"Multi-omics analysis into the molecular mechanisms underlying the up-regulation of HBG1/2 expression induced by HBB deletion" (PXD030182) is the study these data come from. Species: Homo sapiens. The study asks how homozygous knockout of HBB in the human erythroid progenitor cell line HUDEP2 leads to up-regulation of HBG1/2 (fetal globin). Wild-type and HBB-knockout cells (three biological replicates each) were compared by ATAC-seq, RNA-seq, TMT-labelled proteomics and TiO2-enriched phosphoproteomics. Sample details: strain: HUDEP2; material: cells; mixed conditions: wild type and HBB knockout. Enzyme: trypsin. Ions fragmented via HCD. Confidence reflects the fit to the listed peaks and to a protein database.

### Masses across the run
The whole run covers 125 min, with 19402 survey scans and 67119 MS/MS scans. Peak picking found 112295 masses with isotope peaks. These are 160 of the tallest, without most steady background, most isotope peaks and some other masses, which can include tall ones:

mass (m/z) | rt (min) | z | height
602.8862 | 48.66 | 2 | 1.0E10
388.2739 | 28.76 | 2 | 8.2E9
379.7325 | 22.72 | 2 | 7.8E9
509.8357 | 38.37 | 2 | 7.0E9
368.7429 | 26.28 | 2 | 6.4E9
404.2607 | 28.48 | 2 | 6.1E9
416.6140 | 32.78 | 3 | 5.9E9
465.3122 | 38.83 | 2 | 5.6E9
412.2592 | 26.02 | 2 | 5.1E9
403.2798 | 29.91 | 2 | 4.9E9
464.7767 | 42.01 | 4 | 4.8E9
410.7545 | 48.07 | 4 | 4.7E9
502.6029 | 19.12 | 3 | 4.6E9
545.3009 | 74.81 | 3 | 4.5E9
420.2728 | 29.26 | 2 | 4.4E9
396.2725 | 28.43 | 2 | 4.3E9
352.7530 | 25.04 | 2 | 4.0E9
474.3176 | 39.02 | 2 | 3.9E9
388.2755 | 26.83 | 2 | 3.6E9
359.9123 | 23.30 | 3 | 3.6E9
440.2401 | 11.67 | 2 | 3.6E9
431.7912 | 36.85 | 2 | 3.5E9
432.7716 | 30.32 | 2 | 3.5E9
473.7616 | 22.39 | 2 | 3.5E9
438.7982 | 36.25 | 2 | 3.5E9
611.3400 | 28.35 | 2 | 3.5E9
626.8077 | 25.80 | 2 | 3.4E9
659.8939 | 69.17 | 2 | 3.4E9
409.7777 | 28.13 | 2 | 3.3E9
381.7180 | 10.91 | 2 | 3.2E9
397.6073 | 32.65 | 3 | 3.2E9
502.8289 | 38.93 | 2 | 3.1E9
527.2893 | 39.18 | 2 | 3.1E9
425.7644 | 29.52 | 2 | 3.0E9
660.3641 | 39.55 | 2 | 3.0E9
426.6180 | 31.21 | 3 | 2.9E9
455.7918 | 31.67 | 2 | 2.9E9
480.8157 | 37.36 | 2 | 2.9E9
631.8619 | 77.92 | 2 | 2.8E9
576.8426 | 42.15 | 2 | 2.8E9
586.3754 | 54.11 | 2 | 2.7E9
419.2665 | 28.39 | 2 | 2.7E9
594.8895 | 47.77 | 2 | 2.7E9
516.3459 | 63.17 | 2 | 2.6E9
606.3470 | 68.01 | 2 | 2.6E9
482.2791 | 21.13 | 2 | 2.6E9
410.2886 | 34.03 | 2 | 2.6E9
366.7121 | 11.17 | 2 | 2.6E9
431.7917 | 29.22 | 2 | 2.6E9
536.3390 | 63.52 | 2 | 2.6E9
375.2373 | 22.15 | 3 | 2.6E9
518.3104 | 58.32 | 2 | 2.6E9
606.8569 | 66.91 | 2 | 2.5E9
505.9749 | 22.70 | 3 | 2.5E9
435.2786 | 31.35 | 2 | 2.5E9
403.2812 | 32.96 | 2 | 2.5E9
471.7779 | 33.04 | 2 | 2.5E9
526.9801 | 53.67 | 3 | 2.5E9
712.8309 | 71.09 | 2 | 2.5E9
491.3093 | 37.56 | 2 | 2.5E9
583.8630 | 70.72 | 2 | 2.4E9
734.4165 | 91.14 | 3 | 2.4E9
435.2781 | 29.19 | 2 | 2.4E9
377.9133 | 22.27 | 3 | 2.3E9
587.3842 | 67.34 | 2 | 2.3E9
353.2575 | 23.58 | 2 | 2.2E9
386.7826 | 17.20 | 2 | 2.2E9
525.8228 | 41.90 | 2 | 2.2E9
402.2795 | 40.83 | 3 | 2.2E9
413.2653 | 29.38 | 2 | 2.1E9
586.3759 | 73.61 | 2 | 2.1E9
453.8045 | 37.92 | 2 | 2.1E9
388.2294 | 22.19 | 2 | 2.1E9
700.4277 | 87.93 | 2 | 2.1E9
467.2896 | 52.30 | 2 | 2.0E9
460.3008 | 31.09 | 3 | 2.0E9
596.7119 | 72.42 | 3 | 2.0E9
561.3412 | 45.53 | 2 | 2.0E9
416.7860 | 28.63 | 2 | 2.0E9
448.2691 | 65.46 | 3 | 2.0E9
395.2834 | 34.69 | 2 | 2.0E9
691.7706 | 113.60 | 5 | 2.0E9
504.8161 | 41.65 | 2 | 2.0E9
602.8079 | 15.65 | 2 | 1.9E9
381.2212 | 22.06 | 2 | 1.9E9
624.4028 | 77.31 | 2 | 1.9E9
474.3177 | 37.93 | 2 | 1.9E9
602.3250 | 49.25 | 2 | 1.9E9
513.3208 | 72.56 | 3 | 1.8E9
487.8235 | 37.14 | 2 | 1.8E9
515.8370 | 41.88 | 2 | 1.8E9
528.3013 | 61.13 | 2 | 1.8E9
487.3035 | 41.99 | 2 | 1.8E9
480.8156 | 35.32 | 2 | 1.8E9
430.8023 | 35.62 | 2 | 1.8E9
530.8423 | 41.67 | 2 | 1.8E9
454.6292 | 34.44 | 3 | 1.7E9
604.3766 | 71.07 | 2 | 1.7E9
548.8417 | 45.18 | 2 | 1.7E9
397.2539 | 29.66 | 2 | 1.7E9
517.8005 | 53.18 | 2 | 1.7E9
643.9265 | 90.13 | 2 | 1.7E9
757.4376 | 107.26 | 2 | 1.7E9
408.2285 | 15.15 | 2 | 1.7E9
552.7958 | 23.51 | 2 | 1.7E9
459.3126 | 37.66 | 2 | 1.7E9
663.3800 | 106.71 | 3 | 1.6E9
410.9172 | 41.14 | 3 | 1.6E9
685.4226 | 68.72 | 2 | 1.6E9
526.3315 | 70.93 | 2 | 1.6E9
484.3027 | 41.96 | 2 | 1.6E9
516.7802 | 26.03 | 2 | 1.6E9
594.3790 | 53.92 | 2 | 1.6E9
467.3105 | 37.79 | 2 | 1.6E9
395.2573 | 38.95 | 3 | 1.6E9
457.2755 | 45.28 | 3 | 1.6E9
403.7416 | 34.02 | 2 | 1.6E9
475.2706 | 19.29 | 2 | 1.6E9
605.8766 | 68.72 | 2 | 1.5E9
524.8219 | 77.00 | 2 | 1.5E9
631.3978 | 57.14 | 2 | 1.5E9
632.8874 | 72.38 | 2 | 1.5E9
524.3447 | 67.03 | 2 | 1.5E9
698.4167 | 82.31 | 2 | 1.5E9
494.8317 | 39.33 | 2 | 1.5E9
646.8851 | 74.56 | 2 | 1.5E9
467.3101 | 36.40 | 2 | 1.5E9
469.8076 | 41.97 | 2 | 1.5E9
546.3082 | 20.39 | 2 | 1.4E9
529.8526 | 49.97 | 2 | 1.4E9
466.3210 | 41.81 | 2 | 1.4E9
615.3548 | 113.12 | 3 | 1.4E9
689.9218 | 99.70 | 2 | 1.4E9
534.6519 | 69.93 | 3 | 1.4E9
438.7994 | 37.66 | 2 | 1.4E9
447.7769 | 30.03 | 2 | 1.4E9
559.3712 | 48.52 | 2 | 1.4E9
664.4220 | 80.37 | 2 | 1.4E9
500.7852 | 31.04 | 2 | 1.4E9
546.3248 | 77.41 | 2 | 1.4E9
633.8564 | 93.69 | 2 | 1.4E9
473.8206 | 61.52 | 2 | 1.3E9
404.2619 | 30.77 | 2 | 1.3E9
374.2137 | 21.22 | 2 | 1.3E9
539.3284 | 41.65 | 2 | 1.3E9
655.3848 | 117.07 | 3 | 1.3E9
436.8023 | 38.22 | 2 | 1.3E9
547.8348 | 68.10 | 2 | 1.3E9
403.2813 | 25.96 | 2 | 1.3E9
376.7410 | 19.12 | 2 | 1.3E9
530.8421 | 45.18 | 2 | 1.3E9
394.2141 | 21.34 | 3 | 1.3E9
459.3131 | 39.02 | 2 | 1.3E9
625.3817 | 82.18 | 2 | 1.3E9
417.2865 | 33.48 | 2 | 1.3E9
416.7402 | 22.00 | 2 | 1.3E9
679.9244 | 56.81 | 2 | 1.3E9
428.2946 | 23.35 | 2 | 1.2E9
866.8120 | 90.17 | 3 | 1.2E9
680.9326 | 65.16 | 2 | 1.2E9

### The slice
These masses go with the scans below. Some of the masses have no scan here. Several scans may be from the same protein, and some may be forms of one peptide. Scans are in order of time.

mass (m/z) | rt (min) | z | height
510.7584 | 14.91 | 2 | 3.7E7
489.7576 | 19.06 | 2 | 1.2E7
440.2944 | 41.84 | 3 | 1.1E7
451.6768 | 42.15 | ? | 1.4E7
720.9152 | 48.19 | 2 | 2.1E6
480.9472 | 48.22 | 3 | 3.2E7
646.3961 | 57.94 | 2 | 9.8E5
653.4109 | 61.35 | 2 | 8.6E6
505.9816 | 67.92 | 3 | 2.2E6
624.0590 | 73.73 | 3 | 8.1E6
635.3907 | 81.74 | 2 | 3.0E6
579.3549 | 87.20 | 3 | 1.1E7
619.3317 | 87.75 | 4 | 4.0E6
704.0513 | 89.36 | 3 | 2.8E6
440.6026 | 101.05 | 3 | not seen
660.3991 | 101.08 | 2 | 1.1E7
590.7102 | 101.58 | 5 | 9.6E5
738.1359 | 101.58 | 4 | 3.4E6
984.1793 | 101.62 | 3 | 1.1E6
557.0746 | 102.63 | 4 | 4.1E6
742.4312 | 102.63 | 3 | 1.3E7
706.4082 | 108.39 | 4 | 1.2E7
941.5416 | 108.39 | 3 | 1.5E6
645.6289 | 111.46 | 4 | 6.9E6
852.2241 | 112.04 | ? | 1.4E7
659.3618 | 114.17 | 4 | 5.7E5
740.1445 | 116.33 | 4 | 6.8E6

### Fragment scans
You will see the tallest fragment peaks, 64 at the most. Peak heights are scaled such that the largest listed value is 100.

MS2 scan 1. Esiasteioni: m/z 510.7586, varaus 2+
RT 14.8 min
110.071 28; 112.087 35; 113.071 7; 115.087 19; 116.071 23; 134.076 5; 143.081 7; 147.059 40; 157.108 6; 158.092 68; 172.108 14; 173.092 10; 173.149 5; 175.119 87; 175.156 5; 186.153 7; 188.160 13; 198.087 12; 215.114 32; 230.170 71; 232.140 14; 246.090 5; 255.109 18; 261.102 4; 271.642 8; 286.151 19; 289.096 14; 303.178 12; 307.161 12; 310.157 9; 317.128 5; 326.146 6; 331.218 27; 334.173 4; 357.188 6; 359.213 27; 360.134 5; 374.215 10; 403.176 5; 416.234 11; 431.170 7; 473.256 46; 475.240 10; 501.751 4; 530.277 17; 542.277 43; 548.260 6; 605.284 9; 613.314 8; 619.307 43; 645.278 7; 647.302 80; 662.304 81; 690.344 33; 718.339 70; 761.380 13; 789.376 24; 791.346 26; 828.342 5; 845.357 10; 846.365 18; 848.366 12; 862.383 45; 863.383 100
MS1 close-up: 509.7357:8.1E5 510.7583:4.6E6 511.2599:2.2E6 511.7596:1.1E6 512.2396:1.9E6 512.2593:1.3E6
Proposed sequence: [+229.1629]-EGGC[+71.0371]AAGR
P(correct): 90%
Other possibilities: nothing close
What each peak is:
175.119	y1
662.304	y7
647.302	b4
230.170	intact tag
718.339	b5
158.092	y1-NH3
473.256	b3
619.307	a4
112.087	Imm-R-NH3
690.344	a5
215.114	y2-NH3
331.218	a1
359.213	b1
789.376	b6
115.087	AA-CO internal
286.151	y3-NH3
289.096	GGC[+71.0371] internal
232.140	y2
761.380	a6
303.178	y3
416.234	b2
374.215	y4
605.284	y6
143.081	AA internal
645.278	y7-NH3
357.188	y4-NH3
157.108	y1-H2O
548.260	y5
317.128	C[+71.0371]AA internal
360.134	GGC[+71.0371]A internal
246.090	C[+71.0371]A internal
501.751	precursor-H2O²⁺

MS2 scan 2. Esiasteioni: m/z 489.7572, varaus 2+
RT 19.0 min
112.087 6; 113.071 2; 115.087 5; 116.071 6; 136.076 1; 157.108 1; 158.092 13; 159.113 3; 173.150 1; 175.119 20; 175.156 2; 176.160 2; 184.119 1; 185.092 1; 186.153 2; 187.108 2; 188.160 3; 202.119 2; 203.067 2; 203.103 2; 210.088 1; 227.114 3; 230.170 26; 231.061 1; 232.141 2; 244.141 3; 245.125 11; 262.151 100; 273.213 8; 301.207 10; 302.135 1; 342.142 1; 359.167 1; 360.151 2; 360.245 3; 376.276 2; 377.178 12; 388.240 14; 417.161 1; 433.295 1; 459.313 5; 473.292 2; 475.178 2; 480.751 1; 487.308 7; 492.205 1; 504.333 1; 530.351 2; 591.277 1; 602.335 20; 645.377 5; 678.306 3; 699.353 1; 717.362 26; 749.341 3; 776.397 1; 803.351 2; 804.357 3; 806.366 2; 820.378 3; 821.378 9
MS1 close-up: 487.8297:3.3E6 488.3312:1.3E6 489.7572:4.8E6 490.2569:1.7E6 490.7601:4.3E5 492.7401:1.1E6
Proposed sequence: unidentified

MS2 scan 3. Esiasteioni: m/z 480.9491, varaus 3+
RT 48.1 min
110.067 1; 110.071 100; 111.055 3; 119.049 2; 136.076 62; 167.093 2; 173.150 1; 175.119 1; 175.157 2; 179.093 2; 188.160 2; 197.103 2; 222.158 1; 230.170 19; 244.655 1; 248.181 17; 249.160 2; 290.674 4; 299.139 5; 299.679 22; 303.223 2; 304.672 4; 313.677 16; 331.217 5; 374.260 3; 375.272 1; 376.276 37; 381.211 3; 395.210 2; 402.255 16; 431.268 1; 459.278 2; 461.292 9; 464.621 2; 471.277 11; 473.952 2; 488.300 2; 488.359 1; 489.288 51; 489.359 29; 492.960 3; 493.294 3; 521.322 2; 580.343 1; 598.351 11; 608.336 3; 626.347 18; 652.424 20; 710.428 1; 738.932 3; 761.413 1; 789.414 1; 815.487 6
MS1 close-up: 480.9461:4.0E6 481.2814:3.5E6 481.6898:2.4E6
Proposed sequence: (+229.16)-TASHYYIK(+229.16)
P(correct): 99%
Other possibilities: nothing close
What each peak is:
110.071	Imm-H
136.076	Imm-Y
489.288	b3
376.276	y1
489.359	y2
652.424	y3
230.170	intact tag
626.347	b4
313.677	b4²⁺
402.255	b2
471.277	b3-H2O
598.351	a4
461.292	a3
815.487	y4
331.217	b1
304.672	b4-H2O²⁺
374.260	a2
608.336	b4-H2O
395.210	b5²⁺
303.223	a1
789.414	b5
761.413	a5

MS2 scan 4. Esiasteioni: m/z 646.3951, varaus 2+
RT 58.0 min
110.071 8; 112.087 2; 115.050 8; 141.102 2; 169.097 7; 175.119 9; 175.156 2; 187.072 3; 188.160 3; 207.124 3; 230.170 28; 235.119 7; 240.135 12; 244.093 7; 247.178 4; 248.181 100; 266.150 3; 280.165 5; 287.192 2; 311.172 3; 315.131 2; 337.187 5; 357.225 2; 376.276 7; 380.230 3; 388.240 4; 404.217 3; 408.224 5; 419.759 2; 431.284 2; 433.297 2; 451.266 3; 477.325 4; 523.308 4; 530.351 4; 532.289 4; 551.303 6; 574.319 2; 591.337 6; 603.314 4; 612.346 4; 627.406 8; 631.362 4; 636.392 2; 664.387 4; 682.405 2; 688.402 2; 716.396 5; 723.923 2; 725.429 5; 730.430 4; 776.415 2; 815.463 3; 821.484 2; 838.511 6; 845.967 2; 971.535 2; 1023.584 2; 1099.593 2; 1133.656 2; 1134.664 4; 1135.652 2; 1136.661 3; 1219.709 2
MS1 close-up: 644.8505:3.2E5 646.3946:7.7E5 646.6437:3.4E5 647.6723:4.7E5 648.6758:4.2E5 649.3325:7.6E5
Proposed sequence: (+229.16)-GTYIPPGK(+229.16) selected as M+1
P(correct): 90%
Other possibilities: nothing close
What each peak is:
230.170	intact tag
627.406	y4
376.276	y1
551.303	b3
530.351	y3
664.387	b4
388.240	b2
523.308	a3
287.192	b1
636.392	a4
433.297	y2

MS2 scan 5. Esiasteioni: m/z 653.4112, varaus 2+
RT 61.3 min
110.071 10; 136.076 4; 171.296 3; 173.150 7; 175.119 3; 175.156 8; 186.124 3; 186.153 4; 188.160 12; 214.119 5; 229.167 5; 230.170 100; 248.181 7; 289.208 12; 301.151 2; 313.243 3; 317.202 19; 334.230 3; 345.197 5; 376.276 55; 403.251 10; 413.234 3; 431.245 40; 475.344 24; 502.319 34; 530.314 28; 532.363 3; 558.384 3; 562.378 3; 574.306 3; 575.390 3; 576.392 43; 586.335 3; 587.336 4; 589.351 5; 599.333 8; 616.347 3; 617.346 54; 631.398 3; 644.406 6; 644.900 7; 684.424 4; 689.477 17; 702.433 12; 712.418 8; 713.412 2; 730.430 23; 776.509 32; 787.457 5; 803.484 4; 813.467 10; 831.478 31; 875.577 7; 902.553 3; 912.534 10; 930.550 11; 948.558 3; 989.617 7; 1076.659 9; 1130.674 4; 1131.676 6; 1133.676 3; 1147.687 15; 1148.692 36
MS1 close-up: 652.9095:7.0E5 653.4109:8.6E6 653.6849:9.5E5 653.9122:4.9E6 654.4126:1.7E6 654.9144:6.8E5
Proposed sequence: (+229.16)-SNVSITVK(+229.16)
P(correct): 99%
Other possibilities: nothing close
What each peak is:
230.170	intact tag
376.276	y1
617.346	b4
576.392	y3
431.245	b2
502.319	a3
776.509	y5
831.478	b6
530.314	b3
475.344	y2
730.430	b5
317.202	b1
689.477	y4
702.433	a5
289.208	a1
930.550	b7
813.467	b6-H2O
403.251	a2
912.534	b7-H2O
599.333	b4-H2O
712.418	b5-H2O
644.900	precursor-NH3²⁺
989.617	y7
875.577	y6
644.406	precursor-H2O²⁺
589.351	a4
214.119	NV internal
803.484	a6
413.234	b2-H2O
186.124	NV-CO internal
902.553	a7
558.384	y3-H2O
301.151	NVS internal

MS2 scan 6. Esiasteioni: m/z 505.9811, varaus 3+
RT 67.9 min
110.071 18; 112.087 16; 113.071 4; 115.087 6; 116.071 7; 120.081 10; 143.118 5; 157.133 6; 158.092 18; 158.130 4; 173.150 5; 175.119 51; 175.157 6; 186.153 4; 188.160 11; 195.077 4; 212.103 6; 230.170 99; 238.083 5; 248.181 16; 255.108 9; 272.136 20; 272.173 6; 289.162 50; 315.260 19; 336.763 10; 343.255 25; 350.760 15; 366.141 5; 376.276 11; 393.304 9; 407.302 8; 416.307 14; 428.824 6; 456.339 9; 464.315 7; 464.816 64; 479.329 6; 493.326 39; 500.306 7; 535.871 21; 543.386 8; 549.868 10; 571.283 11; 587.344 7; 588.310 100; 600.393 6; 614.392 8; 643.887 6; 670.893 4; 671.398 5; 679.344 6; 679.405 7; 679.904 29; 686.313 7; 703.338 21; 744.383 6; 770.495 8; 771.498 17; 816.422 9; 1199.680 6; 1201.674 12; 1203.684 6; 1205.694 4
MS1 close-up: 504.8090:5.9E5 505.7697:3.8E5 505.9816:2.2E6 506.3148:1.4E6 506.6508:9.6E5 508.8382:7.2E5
Proposed sequence: (+229.16)-IK(+229.16)LN(+0.98)GLENR
P(correct): 99%
Other possibilities: nothing close
What each peak is:
588.310	y5
230.170	intact tag
464.816	b4²⁺
175.119	y1
289.162	y2
493.326	b5²⁺
343.255	b1
703.338	y6
272.136	y2-NH3
315.260	a1
158.092	y1-NH3
112.087	Imm-R-NH3
350.760	b2²⁺
571.283	y5-NH3
549.868	b6²⁺
816.422	y7
614.392	b7²⁺
407.302	b3²⁺
587.344	y8²⁺
500.306	precursor-NH3³⁺
686.313	y6-NH3

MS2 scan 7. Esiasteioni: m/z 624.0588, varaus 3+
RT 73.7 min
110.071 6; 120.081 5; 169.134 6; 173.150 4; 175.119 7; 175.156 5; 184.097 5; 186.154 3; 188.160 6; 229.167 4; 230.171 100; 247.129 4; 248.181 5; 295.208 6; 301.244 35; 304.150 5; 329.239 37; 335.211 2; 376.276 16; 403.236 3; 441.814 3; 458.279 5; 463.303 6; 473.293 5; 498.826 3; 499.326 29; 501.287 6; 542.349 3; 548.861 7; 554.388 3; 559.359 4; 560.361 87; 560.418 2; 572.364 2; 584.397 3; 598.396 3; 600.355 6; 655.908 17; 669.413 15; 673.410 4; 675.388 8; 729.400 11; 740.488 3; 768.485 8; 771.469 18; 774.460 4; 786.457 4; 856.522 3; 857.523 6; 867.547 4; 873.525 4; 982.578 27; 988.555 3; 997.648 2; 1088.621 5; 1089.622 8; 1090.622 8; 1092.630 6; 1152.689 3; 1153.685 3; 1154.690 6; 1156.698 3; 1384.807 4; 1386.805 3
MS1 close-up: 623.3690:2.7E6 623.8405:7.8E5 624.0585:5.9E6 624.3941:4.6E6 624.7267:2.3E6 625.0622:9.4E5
Proposed sequence: (+229.16)-VPVK(+229.16)DVVDPSK(+229.16)
P(correct): 99%
Other possibilities: nothing close
What each peak is:
230.171	intact tag
560.361	y3
329.239	b1
301.244	a1
499.326	b5²⁺
771.469	y10²⁺
655.908	b8²⁺
376.276	y1
669.413	PVK(+229.16)D internal
768.485	PVK(+229.16)DV internal
675.388	y4
548.861	b6²⁺
473.293	K(+229.16)D internal
673.410	y8²⁺
774.460	y5
873.525	y6
867.547	PVK(+229.16)DVV internal
598.396	b7²⁺
988.555	y7
554.388	PVK(+229.16) internal
441.814	b4²⁺
542.349	y3-H2O
572.364	VK(+229.16)D internal
997.648	b5

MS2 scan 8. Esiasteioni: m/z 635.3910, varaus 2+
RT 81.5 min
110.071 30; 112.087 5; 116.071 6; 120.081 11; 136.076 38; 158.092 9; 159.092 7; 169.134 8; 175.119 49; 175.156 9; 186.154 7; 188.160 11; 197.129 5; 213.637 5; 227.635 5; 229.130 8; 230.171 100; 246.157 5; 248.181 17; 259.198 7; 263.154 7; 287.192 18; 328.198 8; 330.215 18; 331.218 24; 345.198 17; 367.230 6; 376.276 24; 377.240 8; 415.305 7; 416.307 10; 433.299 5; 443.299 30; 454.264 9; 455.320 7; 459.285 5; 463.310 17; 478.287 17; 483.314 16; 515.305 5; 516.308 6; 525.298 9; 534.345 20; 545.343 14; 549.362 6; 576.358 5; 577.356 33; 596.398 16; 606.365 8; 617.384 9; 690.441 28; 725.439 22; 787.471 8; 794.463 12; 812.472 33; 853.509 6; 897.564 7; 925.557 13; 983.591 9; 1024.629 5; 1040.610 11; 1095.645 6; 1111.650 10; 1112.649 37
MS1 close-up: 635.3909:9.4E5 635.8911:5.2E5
Proposed sequence: (+229.16)-GPVLESIVAR
P(correct): 99%
Other possibilities: nothing close
What each peak is:
230.171	intact tag
175.119	y1
812.472	b6
725.439	b5
287.192	b1
596.398	b4
483.314	b3
545.343	y5
925.557	b7
794.463	b6-H2O
983.591	y9
158.092	y1-NH3
787.471	y7
328.198	y3-NH3
229.130	y2-NH3
259.198	a1
897.564	a7
455.320	a3
246.157	y2
1024.629	b8
112.087	Imm-R-NH3

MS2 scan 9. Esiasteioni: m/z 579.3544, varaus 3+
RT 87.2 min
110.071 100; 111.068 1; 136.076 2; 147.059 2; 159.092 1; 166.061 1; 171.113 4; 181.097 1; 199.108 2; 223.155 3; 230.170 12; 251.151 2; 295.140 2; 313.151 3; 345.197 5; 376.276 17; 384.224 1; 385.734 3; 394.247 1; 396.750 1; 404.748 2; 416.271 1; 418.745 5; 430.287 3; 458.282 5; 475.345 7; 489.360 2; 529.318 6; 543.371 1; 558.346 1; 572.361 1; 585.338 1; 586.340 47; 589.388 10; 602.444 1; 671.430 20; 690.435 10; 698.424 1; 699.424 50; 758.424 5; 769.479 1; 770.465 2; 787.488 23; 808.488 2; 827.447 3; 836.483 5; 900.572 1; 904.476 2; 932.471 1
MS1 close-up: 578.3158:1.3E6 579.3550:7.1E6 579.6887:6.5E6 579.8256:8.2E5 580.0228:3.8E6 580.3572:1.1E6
Proposed sequence: (+229.16)-DIAGIHLPTNVK(+229.16)
P(correct): 99%
Other possibilities: nothing close
What each peak is:
110.071	Imm-H
699.424	b5
586.340	b4
787.488	y5
671.430	a5
376.276	y1
230.170	intact tag
589.388	y3
690.435	y4
475.345	y2
529.318	b3
418.745	b6²⁺
345.197	b1
836.483	b6
458.282	b2
171.113	GI internal
223.155	IH-CO internal
430.287	a2
313.151	PTN internal
385.734	y5-NH3²⁺
808.488	a6
199.108	PT internal
295.140	PTN-H2O internal
251.151	IH internal
770.465	y5-NH3
769.479	y5-H2O
394.247	y5²⁺
572.361	y3-NH3
900.572	y6
181.097	PT-H2O internal
558.346	a4

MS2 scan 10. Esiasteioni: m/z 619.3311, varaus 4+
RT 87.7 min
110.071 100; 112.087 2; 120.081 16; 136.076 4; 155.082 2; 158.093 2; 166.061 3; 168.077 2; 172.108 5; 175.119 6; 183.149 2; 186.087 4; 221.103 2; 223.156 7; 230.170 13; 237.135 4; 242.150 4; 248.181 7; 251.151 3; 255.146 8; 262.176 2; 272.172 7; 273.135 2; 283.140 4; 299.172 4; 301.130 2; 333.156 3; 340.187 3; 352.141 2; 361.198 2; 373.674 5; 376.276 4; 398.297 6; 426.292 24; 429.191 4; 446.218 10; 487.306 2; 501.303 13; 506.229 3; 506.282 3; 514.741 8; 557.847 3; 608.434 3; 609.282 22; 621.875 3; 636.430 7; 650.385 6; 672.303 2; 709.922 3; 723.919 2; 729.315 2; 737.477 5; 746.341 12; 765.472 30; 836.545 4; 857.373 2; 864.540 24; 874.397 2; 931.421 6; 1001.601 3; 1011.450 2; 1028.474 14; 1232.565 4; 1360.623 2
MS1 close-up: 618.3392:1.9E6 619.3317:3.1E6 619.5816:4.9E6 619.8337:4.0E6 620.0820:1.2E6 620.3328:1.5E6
Proposed sequence: [+229.1629]-PVPLEVHIQGFPGQHYC[+71.0371]PR
P(correct): 90%
Other possibilities: nothing close
What each peak is:
110.071	Imm-H
765.472	b5
426.292	b2
864.540	b6
609.282	y4
120.081	Imm-F
1028.474	y8
501.303	b7²⁺
230.170	intact tag
746.341	y5
446.218	y3
255.146	y2-NH3
514.741	y8²⁺
636.430	b4
223.156	HI-CO internal
272.172	y2
650.385	b10²⁺
175.119	y1
398.297	a2
931.421	y7
373.674	y5²⁺
737.477	a5
237.135	VH internal
186.087	QG internal
136.076	Imm-Y
283.140	PGQ internal
1232.565	y10
299.172	IQG internal
836.545	a6
429.191	y3-NH3
242.150	IQ internal
621.875	b9²⁺
340.187	PLE internal
251.151	HI internal
1001.601	b7
333.156	QGF internal
608.434	a4
557.847	b8²⁺
506.229	y8-NH3²⁺
155.082	PG internal
1011.450	y8-NH3
1360.623	y11
301.130	HY internal
158.093	y1-NH3
857.373	y6-NH3
723.919	b11²⁺
874.397	y6
273.135	HY-CO internal
672.303	y11-NH3²⁺
729.315	y5-NH3
112.087	Imm-R-NH3

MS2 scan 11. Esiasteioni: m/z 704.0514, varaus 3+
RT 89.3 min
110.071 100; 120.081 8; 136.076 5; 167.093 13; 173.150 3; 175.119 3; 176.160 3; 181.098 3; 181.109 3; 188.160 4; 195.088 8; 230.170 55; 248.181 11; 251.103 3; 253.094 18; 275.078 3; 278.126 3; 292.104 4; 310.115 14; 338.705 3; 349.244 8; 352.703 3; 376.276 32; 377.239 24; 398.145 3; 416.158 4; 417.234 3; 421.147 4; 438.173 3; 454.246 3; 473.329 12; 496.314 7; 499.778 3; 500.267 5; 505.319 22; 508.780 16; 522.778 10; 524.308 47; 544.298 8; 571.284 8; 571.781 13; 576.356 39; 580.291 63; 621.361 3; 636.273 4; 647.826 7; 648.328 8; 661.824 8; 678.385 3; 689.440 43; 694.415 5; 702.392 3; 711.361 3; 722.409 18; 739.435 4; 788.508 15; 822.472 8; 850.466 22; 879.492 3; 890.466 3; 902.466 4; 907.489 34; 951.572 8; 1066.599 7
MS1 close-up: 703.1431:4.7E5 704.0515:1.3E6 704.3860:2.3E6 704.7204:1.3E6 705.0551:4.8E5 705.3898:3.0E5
Proposed sequence: (+229.16)-FFPTQGHDYVLAEK(+229.16)
P(correct): 99%
Other possibilities: nothing close
What each peak is:
110.071	Imm-H
580.291	b8²⁺
230.170	intact tag
524.308	b2
689.440	y4
576.356	y3
907.489	b6
376.276	y1
377.239	b1
850.466	b5
505.319	y2
253.094	HD internal
722.409	b4
788.508	y5
310.115	GHD internal
571.781	b8-NH3²⁺
167.093	GH-CO internal
522.778	b7²⁺
951.572	y6
571.284	b8-H2O²⁺
349.244	a1
120.081	Imm-F
661.824	b9²⁺
822.472	a5
195.088	GH internal
496.314	a2
1066.599	y7
136.076	Imm-Y
694.415	a4
636.273	PTQGHD internal
416.158	HDY internal
438.173	QGHD internal
621.361	b3
879.492	a6
890.466	b6-NH3
711.361	b10²⁺

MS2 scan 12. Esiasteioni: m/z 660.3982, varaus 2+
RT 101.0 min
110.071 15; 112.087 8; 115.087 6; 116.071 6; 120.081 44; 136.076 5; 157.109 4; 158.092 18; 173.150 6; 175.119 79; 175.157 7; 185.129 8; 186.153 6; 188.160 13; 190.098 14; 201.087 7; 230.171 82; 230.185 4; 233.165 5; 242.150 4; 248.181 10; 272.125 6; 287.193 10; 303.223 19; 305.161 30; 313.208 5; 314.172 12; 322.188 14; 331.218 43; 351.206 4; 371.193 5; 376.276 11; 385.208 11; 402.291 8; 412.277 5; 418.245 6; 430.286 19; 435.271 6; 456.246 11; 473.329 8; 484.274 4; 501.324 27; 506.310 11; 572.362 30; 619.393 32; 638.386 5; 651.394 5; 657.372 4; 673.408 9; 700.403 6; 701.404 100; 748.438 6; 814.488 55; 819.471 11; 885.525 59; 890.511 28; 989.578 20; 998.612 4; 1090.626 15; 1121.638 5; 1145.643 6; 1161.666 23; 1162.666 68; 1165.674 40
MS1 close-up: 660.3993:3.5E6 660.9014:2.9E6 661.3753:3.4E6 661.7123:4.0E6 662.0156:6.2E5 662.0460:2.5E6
Proposed sequence: (+229.16)-TVAAELAIFR
P(correct): 99%
Other possibilities: nothing close
What each peak is:
701.404	b5
230.171	intact tag
175.119	y1
885.525	b7
814.488	b6
120.081	Imm-F
331.218	b1
619.393	y5
305.161	y2-NH3
572.362	b4
890.511	y8
501.324	b3
989.578	y9
303.223	a1
430.286	b2
158.092	y1-NH3
322.188	y2
314.172	AEL internal
819.471	y7
385.208	AAEL internal
506.310	y4
673.408	a5
473.329	a3
185.129	LA internal
112.087	Imm-R-NH3
402.291	a2
201.087	AE internal
418.245	y3-NH3
272.125	AAE internal
435.271	y3
748.438	y6
371.193	VAAE internal
651.394	precursor-H2O²⁺
412.277	b2-H2O
242.150	VAA internal
998.612	b8
157.109	y1-H2O

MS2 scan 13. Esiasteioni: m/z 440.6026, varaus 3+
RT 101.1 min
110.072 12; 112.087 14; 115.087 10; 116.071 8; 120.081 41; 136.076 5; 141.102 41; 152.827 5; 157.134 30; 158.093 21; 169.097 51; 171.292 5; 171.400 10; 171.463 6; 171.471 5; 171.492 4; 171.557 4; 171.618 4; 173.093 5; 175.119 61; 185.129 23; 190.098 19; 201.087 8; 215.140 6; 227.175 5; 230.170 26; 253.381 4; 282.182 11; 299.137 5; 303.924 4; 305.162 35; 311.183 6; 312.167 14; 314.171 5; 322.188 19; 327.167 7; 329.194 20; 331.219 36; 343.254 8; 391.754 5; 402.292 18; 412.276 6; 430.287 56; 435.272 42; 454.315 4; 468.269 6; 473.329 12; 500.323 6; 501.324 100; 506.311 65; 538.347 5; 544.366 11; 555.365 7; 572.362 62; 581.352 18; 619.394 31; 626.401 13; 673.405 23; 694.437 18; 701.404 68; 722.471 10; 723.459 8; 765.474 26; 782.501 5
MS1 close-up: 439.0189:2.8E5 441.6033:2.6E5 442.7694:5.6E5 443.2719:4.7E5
Same neutral mass as scan 12, in a different charge state and at about the same time. The peaks in common include scan 12's b3, b4, b5, y1, y2, y3, y4 and y5.
Proposed sequence: (+229.16)-TVAAELAIFR
P(correct): 99%
Other possibilities: nothing close
What each peak is:
501.324	b3
701.404	b5
506.311	y4
572.362	b4
175.119	y1
430.287	b2
435.272	y3
120.081	Imm-F
331.219	b1
305.162	y2-NH3
619.394	y5
157.134	LA-CO internal
230.170	intact tag
673.405	a5
185.129	LA internal
158.093	y1-NH3
322.188	y2
402.292	a2
112.087	Imm-R-NH3
473.329	a3
544.366	a4
201.087	AE internal
412.276	b2-H2O
173.093	AE-CO internal
314.171	AEL internal

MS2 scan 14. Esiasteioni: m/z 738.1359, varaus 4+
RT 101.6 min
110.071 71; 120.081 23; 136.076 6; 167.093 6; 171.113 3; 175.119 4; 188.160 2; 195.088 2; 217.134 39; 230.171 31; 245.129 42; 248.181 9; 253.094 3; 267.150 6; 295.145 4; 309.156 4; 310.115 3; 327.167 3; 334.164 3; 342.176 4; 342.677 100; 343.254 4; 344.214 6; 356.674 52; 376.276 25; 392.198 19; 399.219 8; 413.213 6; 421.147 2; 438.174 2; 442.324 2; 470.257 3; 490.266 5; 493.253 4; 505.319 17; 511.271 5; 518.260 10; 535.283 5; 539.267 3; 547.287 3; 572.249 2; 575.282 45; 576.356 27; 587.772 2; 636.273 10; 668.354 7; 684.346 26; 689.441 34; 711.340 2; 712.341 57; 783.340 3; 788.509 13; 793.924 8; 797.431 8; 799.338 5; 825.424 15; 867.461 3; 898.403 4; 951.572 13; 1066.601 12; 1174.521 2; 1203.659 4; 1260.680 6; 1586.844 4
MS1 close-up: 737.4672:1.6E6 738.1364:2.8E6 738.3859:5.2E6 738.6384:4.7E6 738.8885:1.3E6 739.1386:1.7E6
Compared with scan 11, the neutral mass is about 839.38 Da heavier. The peaks in common include that scan's y1, y2, y3, y4, y5, y6 and y7.
Proposed sequence: [+229.1629]-NC[+71.0371]GHIPFFFPTQGHDYVLAEK[+229.1629]
P(correct): 90%
Other possibilities: nothing close
What each peak is:
110.071	Imm-H
712.341	b4
356.674	b4²⁺
575.282	b3
245.129	PF internal
217.134	PF-CO internal
689.441	y4
230.171	intact tag
576.356	y3
684.346	a4
376.276	y1
120.081	Imm-F
392.198	PFF internal
505.319	y2
825.424	b5
788.509	y5
951.572	y6
1066.601	y7
518.260	b2
636.273	PTQGHD internal
793.924	y12²⁺
797.431	a5
344.214	b1
1260.680	y9
267.150	FF-CO internal
167.093	GH-CO internal
413.213	b5²⁺
136.076	Imm-Y
490.266	a2
295.145	FF internal
309.156	PTQ-H2O internal
1586.844	y12
1203.659	y8
539.267	PFFF internal
547.287	a3
327.167	PTQ internal
310.115	GHD internal
253.094	HD internal
867.461	y13²⁺
195.088	GH internal
438.174	QGHD internal

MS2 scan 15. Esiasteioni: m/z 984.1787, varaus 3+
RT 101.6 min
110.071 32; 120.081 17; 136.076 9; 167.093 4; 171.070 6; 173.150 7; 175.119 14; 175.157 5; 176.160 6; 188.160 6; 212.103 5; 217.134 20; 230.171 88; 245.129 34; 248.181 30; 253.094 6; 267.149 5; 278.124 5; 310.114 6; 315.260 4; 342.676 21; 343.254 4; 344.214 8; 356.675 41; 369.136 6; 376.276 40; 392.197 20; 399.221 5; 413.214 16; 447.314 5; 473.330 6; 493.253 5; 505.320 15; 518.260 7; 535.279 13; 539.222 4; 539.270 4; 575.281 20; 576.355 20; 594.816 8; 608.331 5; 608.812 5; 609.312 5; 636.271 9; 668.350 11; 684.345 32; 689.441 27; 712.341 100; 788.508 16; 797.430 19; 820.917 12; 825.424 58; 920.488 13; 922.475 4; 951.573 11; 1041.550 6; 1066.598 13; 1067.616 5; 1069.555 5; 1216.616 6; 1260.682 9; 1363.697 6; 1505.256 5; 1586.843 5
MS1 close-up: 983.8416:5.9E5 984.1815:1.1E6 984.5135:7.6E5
Proposed sequence: [+229.1629]-NC[+71.0371]GHIPFFFPTQGHDYVLAEK[+229.1629] selected as M+1
P(correct): 90%
Other possibilities: nothing close
What each peak is:
712.341	b4
230.171	intact tag
825.424	b5
356.675	b4²⁺
376.276	y1
245.129	PF internal
684.345	a4
110.071	Imm-H
689.441	y4
392.197	PFF internal
575.281	b3
576.355	y3
217.134	PF-CO internal
797.430	a5
120.081	Imm-F
413.214	b5²⁺
788.508	y5
505.320	y2
535.279	b7²⁺
1066.598	y7
951.573	y6
636.271	PTQGHD internal
1260.682	y9
136.076	Imm-Y
344.214	b1
518.260	b2
310.114	GHD internal
369.136	C[+71.0371]GH internal
253.094	HD internal
1216.616	b8
1041.550	a7
1586.843	y12
609.312	b8²⁺+i
1069.555	b7
608.812	b8²⁺
922.475	b6
539.270	PFFF internal

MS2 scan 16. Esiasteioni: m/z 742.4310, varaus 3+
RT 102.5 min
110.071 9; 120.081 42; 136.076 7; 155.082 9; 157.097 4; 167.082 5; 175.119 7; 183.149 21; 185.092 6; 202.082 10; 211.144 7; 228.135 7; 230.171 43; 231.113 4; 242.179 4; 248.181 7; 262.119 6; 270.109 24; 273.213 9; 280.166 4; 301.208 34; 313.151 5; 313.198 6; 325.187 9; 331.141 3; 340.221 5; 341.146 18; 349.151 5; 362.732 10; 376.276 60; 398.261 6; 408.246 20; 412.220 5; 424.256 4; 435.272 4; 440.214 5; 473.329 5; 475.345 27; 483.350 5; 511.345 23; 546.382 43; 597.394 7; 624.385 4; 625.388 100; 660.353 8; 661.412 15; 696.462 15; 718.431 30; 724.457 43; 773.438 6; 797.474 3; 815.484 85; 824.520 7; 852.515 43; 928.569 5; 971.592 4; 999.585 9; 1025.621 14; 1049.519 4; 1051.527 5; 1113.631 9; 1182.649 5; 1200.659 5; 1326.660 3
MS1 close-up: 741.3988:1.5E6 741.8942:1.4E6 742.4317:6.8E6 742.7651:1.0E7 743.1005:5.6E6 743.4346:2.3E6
Proposed sequence: (+229.16)-APLNVQFNSPLPGDAVK(+229.16)
P(correct): 99%
Other possibilities: nothing close
What each peak is:
625.388	b4
815.484	y6
376.276	y1
230.171	intact tag
546.382	y3
852.515	b6
724.457	b5
120.081	Imm-F
301.208	b1
718.431	y5
475.345	y2
270.109	PGD internal
511.345	b3
183.149	PL-CO internal
408.246	y6²⁺
341.146	PGDA internal
696.462	a5
661.412	y4
1025.621	y8
202.082	NS internal
999.585	b7
155.082	PG internal
1113.631	b8
273.213	a1
325.187	PLN internal
211.144	PL internal
228.135	LN internal
824.520	a6
597.394	a4
262.119	FN internal
185.092	SP internal
398.261	b2
412.220	NSPL internal
483.350	a3
1200.659	b9
1182.649	b9-H2O
440.214	PGDAV internal
928.569	y7
167.082	SP-H2O internal
349.151	FNS internal
157.097	SP-CO internal
424.256	PLNV internal
971.592	a7
797.474	y6-H2O
331.141	FNS-H2O internal

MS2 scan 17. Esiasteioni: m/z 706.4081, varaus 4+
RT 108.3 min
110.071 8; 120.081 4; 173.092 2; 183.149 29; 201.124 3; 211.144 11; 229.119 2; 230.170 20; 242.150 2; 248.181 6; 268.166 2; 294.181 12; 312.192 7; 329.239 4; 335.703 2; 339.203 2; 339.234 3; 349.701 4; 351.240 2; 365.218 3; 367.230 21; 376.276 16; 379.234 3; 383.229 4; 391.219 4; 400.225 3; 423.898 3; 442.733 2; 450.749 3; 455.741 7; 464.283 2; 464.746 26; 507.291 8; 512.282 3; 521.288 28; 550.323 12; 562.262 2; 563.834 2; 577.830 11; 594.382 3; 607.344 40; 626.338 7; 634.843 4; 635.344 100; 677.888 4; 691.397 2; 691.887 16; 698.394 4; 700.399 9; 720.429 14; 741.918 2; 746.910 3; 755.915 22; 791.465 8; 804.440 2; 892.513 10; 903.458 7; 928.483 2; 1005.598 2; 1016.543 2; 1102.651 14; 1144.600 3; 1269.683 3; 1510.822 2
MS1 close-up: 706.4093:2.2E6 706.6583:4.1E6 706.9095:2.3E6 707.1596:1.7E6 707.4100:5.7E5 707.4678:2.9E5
Proposed sequence: [+229.1629]-HPPHTELLDLQPLPITALGC[+71.0371]K[+229.1629]
P(correct): 90%
Other possibilities: nothing close
What each peak is:
635.344	b9²⁺
607.344	y3
183.149	PL-CO internal
521.288	b7²⁺
464.746	b6²⁺
755.915	b11²⁺
367.230	b1
230.170	intact tag
376.276	y1
691.887	b10²⁺
720.429	y4
1102.651	y8
550.323	y2
294.181	PIT-H2O internal
211.144	PL internal
577.830	b8²⁺
892.513	y6
791.465	y5
110.071	Imm-H
626.338	b9-H2O²⁺
455.741	b6-H2O²⁺
312.192	PIT internal
698.394	b4
349.701	b4²⁺
391.219	b5-H2O²⁺
383.229	PITA internal
512.282	b7-H2O²⁺
423.898	b9³⁺
746.910	b11-H2O²⁺
400.225	b5²⁺
1269.683	b9
339.234	a1
201.124	LD-CO internal
339.203	LQP internal
173.092	TA internal
229.119	LD internal
242.150	LQ internal
928.483	b6
464.283	b2
562.262	PPHTE internal
1005.598	y7
804.440	b12²⁺
1510.822	b11

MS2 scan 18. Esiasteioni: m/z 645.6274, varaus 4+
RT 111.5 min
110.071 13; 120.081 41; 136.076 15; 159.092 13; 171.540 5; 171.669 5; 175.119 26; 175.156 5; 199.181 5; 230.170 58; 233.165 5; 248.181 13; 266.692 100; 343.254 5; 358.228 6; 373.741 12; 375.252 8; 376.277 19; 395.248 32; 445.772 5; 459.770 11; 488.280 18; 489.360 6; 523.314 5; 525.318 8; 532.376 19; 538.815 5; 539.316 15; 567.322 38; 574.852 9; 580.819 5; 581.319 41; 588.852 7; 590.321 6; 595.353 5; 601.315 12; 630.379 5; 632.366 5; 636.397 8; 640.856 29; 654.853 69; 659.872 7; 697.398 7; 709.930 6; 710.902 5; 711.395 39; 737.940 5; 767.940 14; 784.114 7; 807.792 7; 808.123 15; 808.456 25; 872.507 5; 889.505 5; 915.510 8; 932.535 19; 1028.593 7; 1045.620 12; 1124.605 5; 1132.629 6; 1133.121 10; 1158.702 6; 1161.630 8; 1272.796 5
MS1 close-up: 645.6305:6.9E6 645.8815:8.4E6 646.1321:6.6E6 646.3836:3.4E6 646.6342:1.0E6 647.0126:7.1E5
Proposed sequence: (+229.16)-SK(+229.16)DEGWFLILGEVDK(+229.16)R
P(correct): 99%
Other possibilities: nothing close
What each peak is:
266.692	y2²⁺
654.853	b7²⁺
230.170	intact tag
120.081	Imm-F
581.319	b6²⁺
711.395	b8²⁺
395.248	b3²⁺
175.119	y1
532.376	y2
932.535	y6
488.280	b5²⁺
767.940	b9²⁺
159.092	Imm-W
1045.620	y7
373.741	y4²⁺
459.770	b4²⁺
915.510	y6-NH3
636.397	y9²⁺
1161.630	b6
1028.593	y7-NH3
709.930	y10²⁺
1158.702	y8
523.314	y7²⁺
630.379	y3-NH3

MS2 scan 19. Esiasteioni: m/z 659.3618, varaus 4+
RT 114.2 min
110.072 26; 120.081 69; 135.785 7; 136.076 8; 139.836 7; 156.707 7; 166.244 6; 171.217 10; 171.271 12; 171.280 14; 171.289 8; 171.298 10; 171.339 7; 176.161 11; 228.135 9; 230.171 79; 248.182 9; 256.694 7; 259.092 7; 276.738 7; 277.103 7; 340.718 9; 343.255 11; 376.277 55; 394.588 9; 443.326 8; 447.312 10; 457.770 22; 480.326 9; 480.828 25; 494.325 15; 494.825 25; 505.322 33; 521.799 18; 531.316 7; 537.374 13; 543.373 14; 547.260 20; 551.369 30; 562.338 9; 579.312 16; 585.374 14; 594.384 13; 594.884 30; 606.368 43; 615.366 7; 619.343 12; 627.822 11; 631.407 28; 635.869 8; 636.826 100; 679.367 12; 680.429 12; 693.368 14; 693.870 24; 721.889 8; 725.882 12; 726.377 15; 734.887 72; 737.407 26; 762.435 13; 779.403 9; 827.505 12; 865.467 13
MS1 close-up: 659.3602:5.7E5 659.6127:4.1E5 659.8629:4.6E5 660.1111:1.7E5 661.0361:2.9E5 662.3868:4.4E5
Proposed sequence: (+229.16)-IISHFSQDDLTALVQMTEK(+229.16)
P(correct): 99%
Other possibilities: nothing close
What each peak is:
636.826	b9²⁺
230.171	intact tag
734.887	b11-H2O²⁺
120.081	Imm-F
376.277	y1
606.368	y3
505.322	y2
110.072	Imm-H
737.407	y4
693.870	b10²⁺+i
457.770	b6²⁺
521.799	b7²⁺
579.312	b8²⁺
543.373	b3
693.368	b10²⁺
865.467	y5
827.505	b5
680.429	b4
343.255	b1
627.822	b9-H2O²⁺
779.403	b12²⁺
228.135	VQ internal
340.718	b4²⁺

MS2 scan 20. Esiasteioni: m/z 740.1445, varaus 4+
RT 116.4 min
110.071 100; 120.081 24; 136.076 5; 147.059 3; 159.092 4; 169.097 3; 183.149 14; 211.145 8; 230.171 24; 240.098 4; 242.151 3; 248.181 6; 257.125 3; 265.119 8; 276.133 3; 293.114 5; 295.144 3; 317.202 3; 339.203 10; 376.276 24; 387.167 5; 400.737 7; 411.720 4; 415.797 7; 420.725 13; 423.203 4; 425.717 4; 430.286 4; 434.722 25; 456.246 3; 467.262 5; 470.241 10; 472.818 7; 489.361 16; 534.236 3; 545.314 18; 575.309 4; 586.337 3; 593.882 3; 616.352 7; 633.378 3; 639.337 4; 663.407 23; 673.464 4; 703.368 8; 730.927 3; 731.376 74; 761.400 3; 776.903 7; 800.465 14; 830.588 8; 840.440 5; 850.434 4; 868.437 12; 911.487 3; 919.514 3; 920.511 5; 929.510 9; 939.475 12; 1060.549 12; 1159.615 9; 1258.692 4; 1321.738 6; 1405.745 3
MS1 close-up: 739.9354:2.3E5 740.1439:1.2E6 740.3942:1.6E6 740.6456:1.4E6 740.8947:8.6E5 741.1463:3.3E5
Proposed sequence: [+229.1629]-SLDADHAPLQQFFVVMEHC[+71.0371]LK[+229.1629]
P(correct): 90%
Other possibilities: nothing close
What each peak is:
110.071	Imm-H
731.376	b5
434.722	b6²⁺
120.081	Imm-F
230.171	intact tag
376.276	y1
663.407	y3
545.314	b3
489.361	y2
183.149	PL-CO internal
800.465	y4
1060.549	y6
868.437	b6
939.475	b7
339.203	PLQ internal
470.241	b7²⁺
929.510	y5
1159.615	y7
703.368	b11²⁺
211.145	PL internal
400.737	y4²⁺
776.903	b12²⁺
616.352	b4
467.262	PLQQ internal
840.440	a6
1258.692	y8
850.434	b13²⁺
430.286	b2
425.717	b6-H2O²⁺
423.203	QFF internal
575.309	b9²⁺
639.337	b10²⁺
257.125	QQ internal
317.202	b1
276.133	QF internal
242.151	LQ internal
761.400	PLQQFF internal
295.144	FF internal
169.097	AP internal

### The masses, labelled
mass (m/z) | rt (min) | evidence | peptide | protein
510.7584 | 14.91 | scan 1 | [+229.1629]-EGGC[+71.0371]AAGR | RUFY1
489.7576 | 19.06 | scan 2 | unknown | -
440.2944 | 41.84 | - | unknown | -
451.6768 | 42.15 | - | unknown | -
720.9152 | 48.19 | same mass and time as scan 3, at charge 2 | (+229.16)-TASHYYIK(+229.16) | ASCC3
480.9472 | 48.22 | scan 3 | (+229.16)-TASHYYIK(+229.16) | ASCC3
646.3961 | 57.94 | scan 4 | (+229.16)-GTYIPPGK(+229.16) selected as M+1 | -
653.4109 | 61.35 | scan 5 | (+229.16)-SNVSITVK(+229.16) | PRMT9
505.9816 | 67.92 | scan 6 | (+229.16)-IK(+229.16)LN(+0.98)GLENR | FLNB
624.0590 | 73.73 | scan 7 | (+229.16)-VPVK(+229.16)DVVDPSK(+229.16) | FLNB
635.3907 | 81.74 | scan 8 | (+229.16)-GPVLESIVAR | ASCC3
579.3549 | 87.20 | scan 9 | (+229.16)-DIAGIHLPTNVK(+229.16) | PRMT9
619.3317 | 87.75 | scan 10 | [+229.1629]-PVPLEVHIQGFPGQHYC[+71.0371]PR | ASCC3
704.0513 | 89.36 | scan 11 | (+229.16)-FFPTQGHDYVLAEK(+229.16) | ASCC3
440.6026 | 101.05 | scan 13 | (+229.16)-TVAAELAIFR | ASCC3
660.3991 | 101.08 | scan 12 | (+229.16)-TVAAELAIFR | ASCC3
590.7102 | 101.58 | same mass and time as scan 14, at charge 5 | [+229.1629]-NC[+71.0371]GHIPFFFPTQGHDYVLAEK[+229.1629] | ASCC3
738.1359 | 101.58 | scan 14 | [+229.1629]-NC[+71.0371]GHIPFFFPTQGHDYVLAEK[+229.1629] | ASCC3
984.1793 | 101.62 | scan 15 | [+229.1629]-NC[+71.0371]GHIPFFFPTQGHDYVLAEK[+229.1629] selected as M+1 | ASCC3
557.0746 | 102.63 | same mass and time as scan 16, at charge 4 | (+229.16)-APLNVQFNSPLPGDAVK(+229.16) | FLNB
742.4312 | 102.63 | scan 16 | (+229.16)-APLNVQFNSPLPGDAVK(+229.16) | FLNB
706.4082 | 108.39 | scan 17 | [+229.1629]-HPPHTELLDLQPLPITALGC[+71.0371]K[+229.1629] | ASCC3
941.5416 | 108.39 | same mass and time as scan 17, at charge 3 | [+229.1629]-HPPHTELLDLQPLPITALGC[+71.0371]K[+229.1629] | ASCC3
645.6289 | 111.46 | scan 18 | (+229.16)-SK(+229.16)DEGWFLILGEVDK(+229.16)R | ASCC3
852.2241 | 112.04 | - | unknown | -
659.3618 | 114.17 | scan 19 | (+229.16)-IISHFSQDDLTALVQMTEK(+229.16) | ASCC3
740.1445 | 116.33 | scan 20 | [+229.1629]-SLDADHAPLQQFFVVMEHC[+71.0371]LK[+229.1629] | RUFY1

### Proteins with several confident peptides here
- Scans 1 and 20: 2 peptides of RUN and FYVE domain-containing protein 1 (RUFY1, Q96T51). These scans cover residues 5-12 and 137-157 of its 708 residues.
- Scans 3, 8, 10, 11, 12, 13, 14, 15, 17, 18 and 19: 9 peptides of Activating signal cointegrator 1 complex subunit 3 (ASCC3, Q8N3C0). These scans cover residues 137-155, 621-630, 741-761, 984-991, 1296-1316, 1356-1365, 1519-1537 and 2110-2125 of its 2202 residues.
- Scans 5 and 9: 2 peptides of Protein arginine N-methyltransferase 9 (PRMT9, Q6P2P2). These scans cover residues 323-334 and 837-844 of its 845 residues.
- Scans 6, 7 and 16: 3 peptides of Filamin-B (FLNB, O75369). These scans cover residues 878-894, 947-955 and 1413-1423 of its 2602 residues.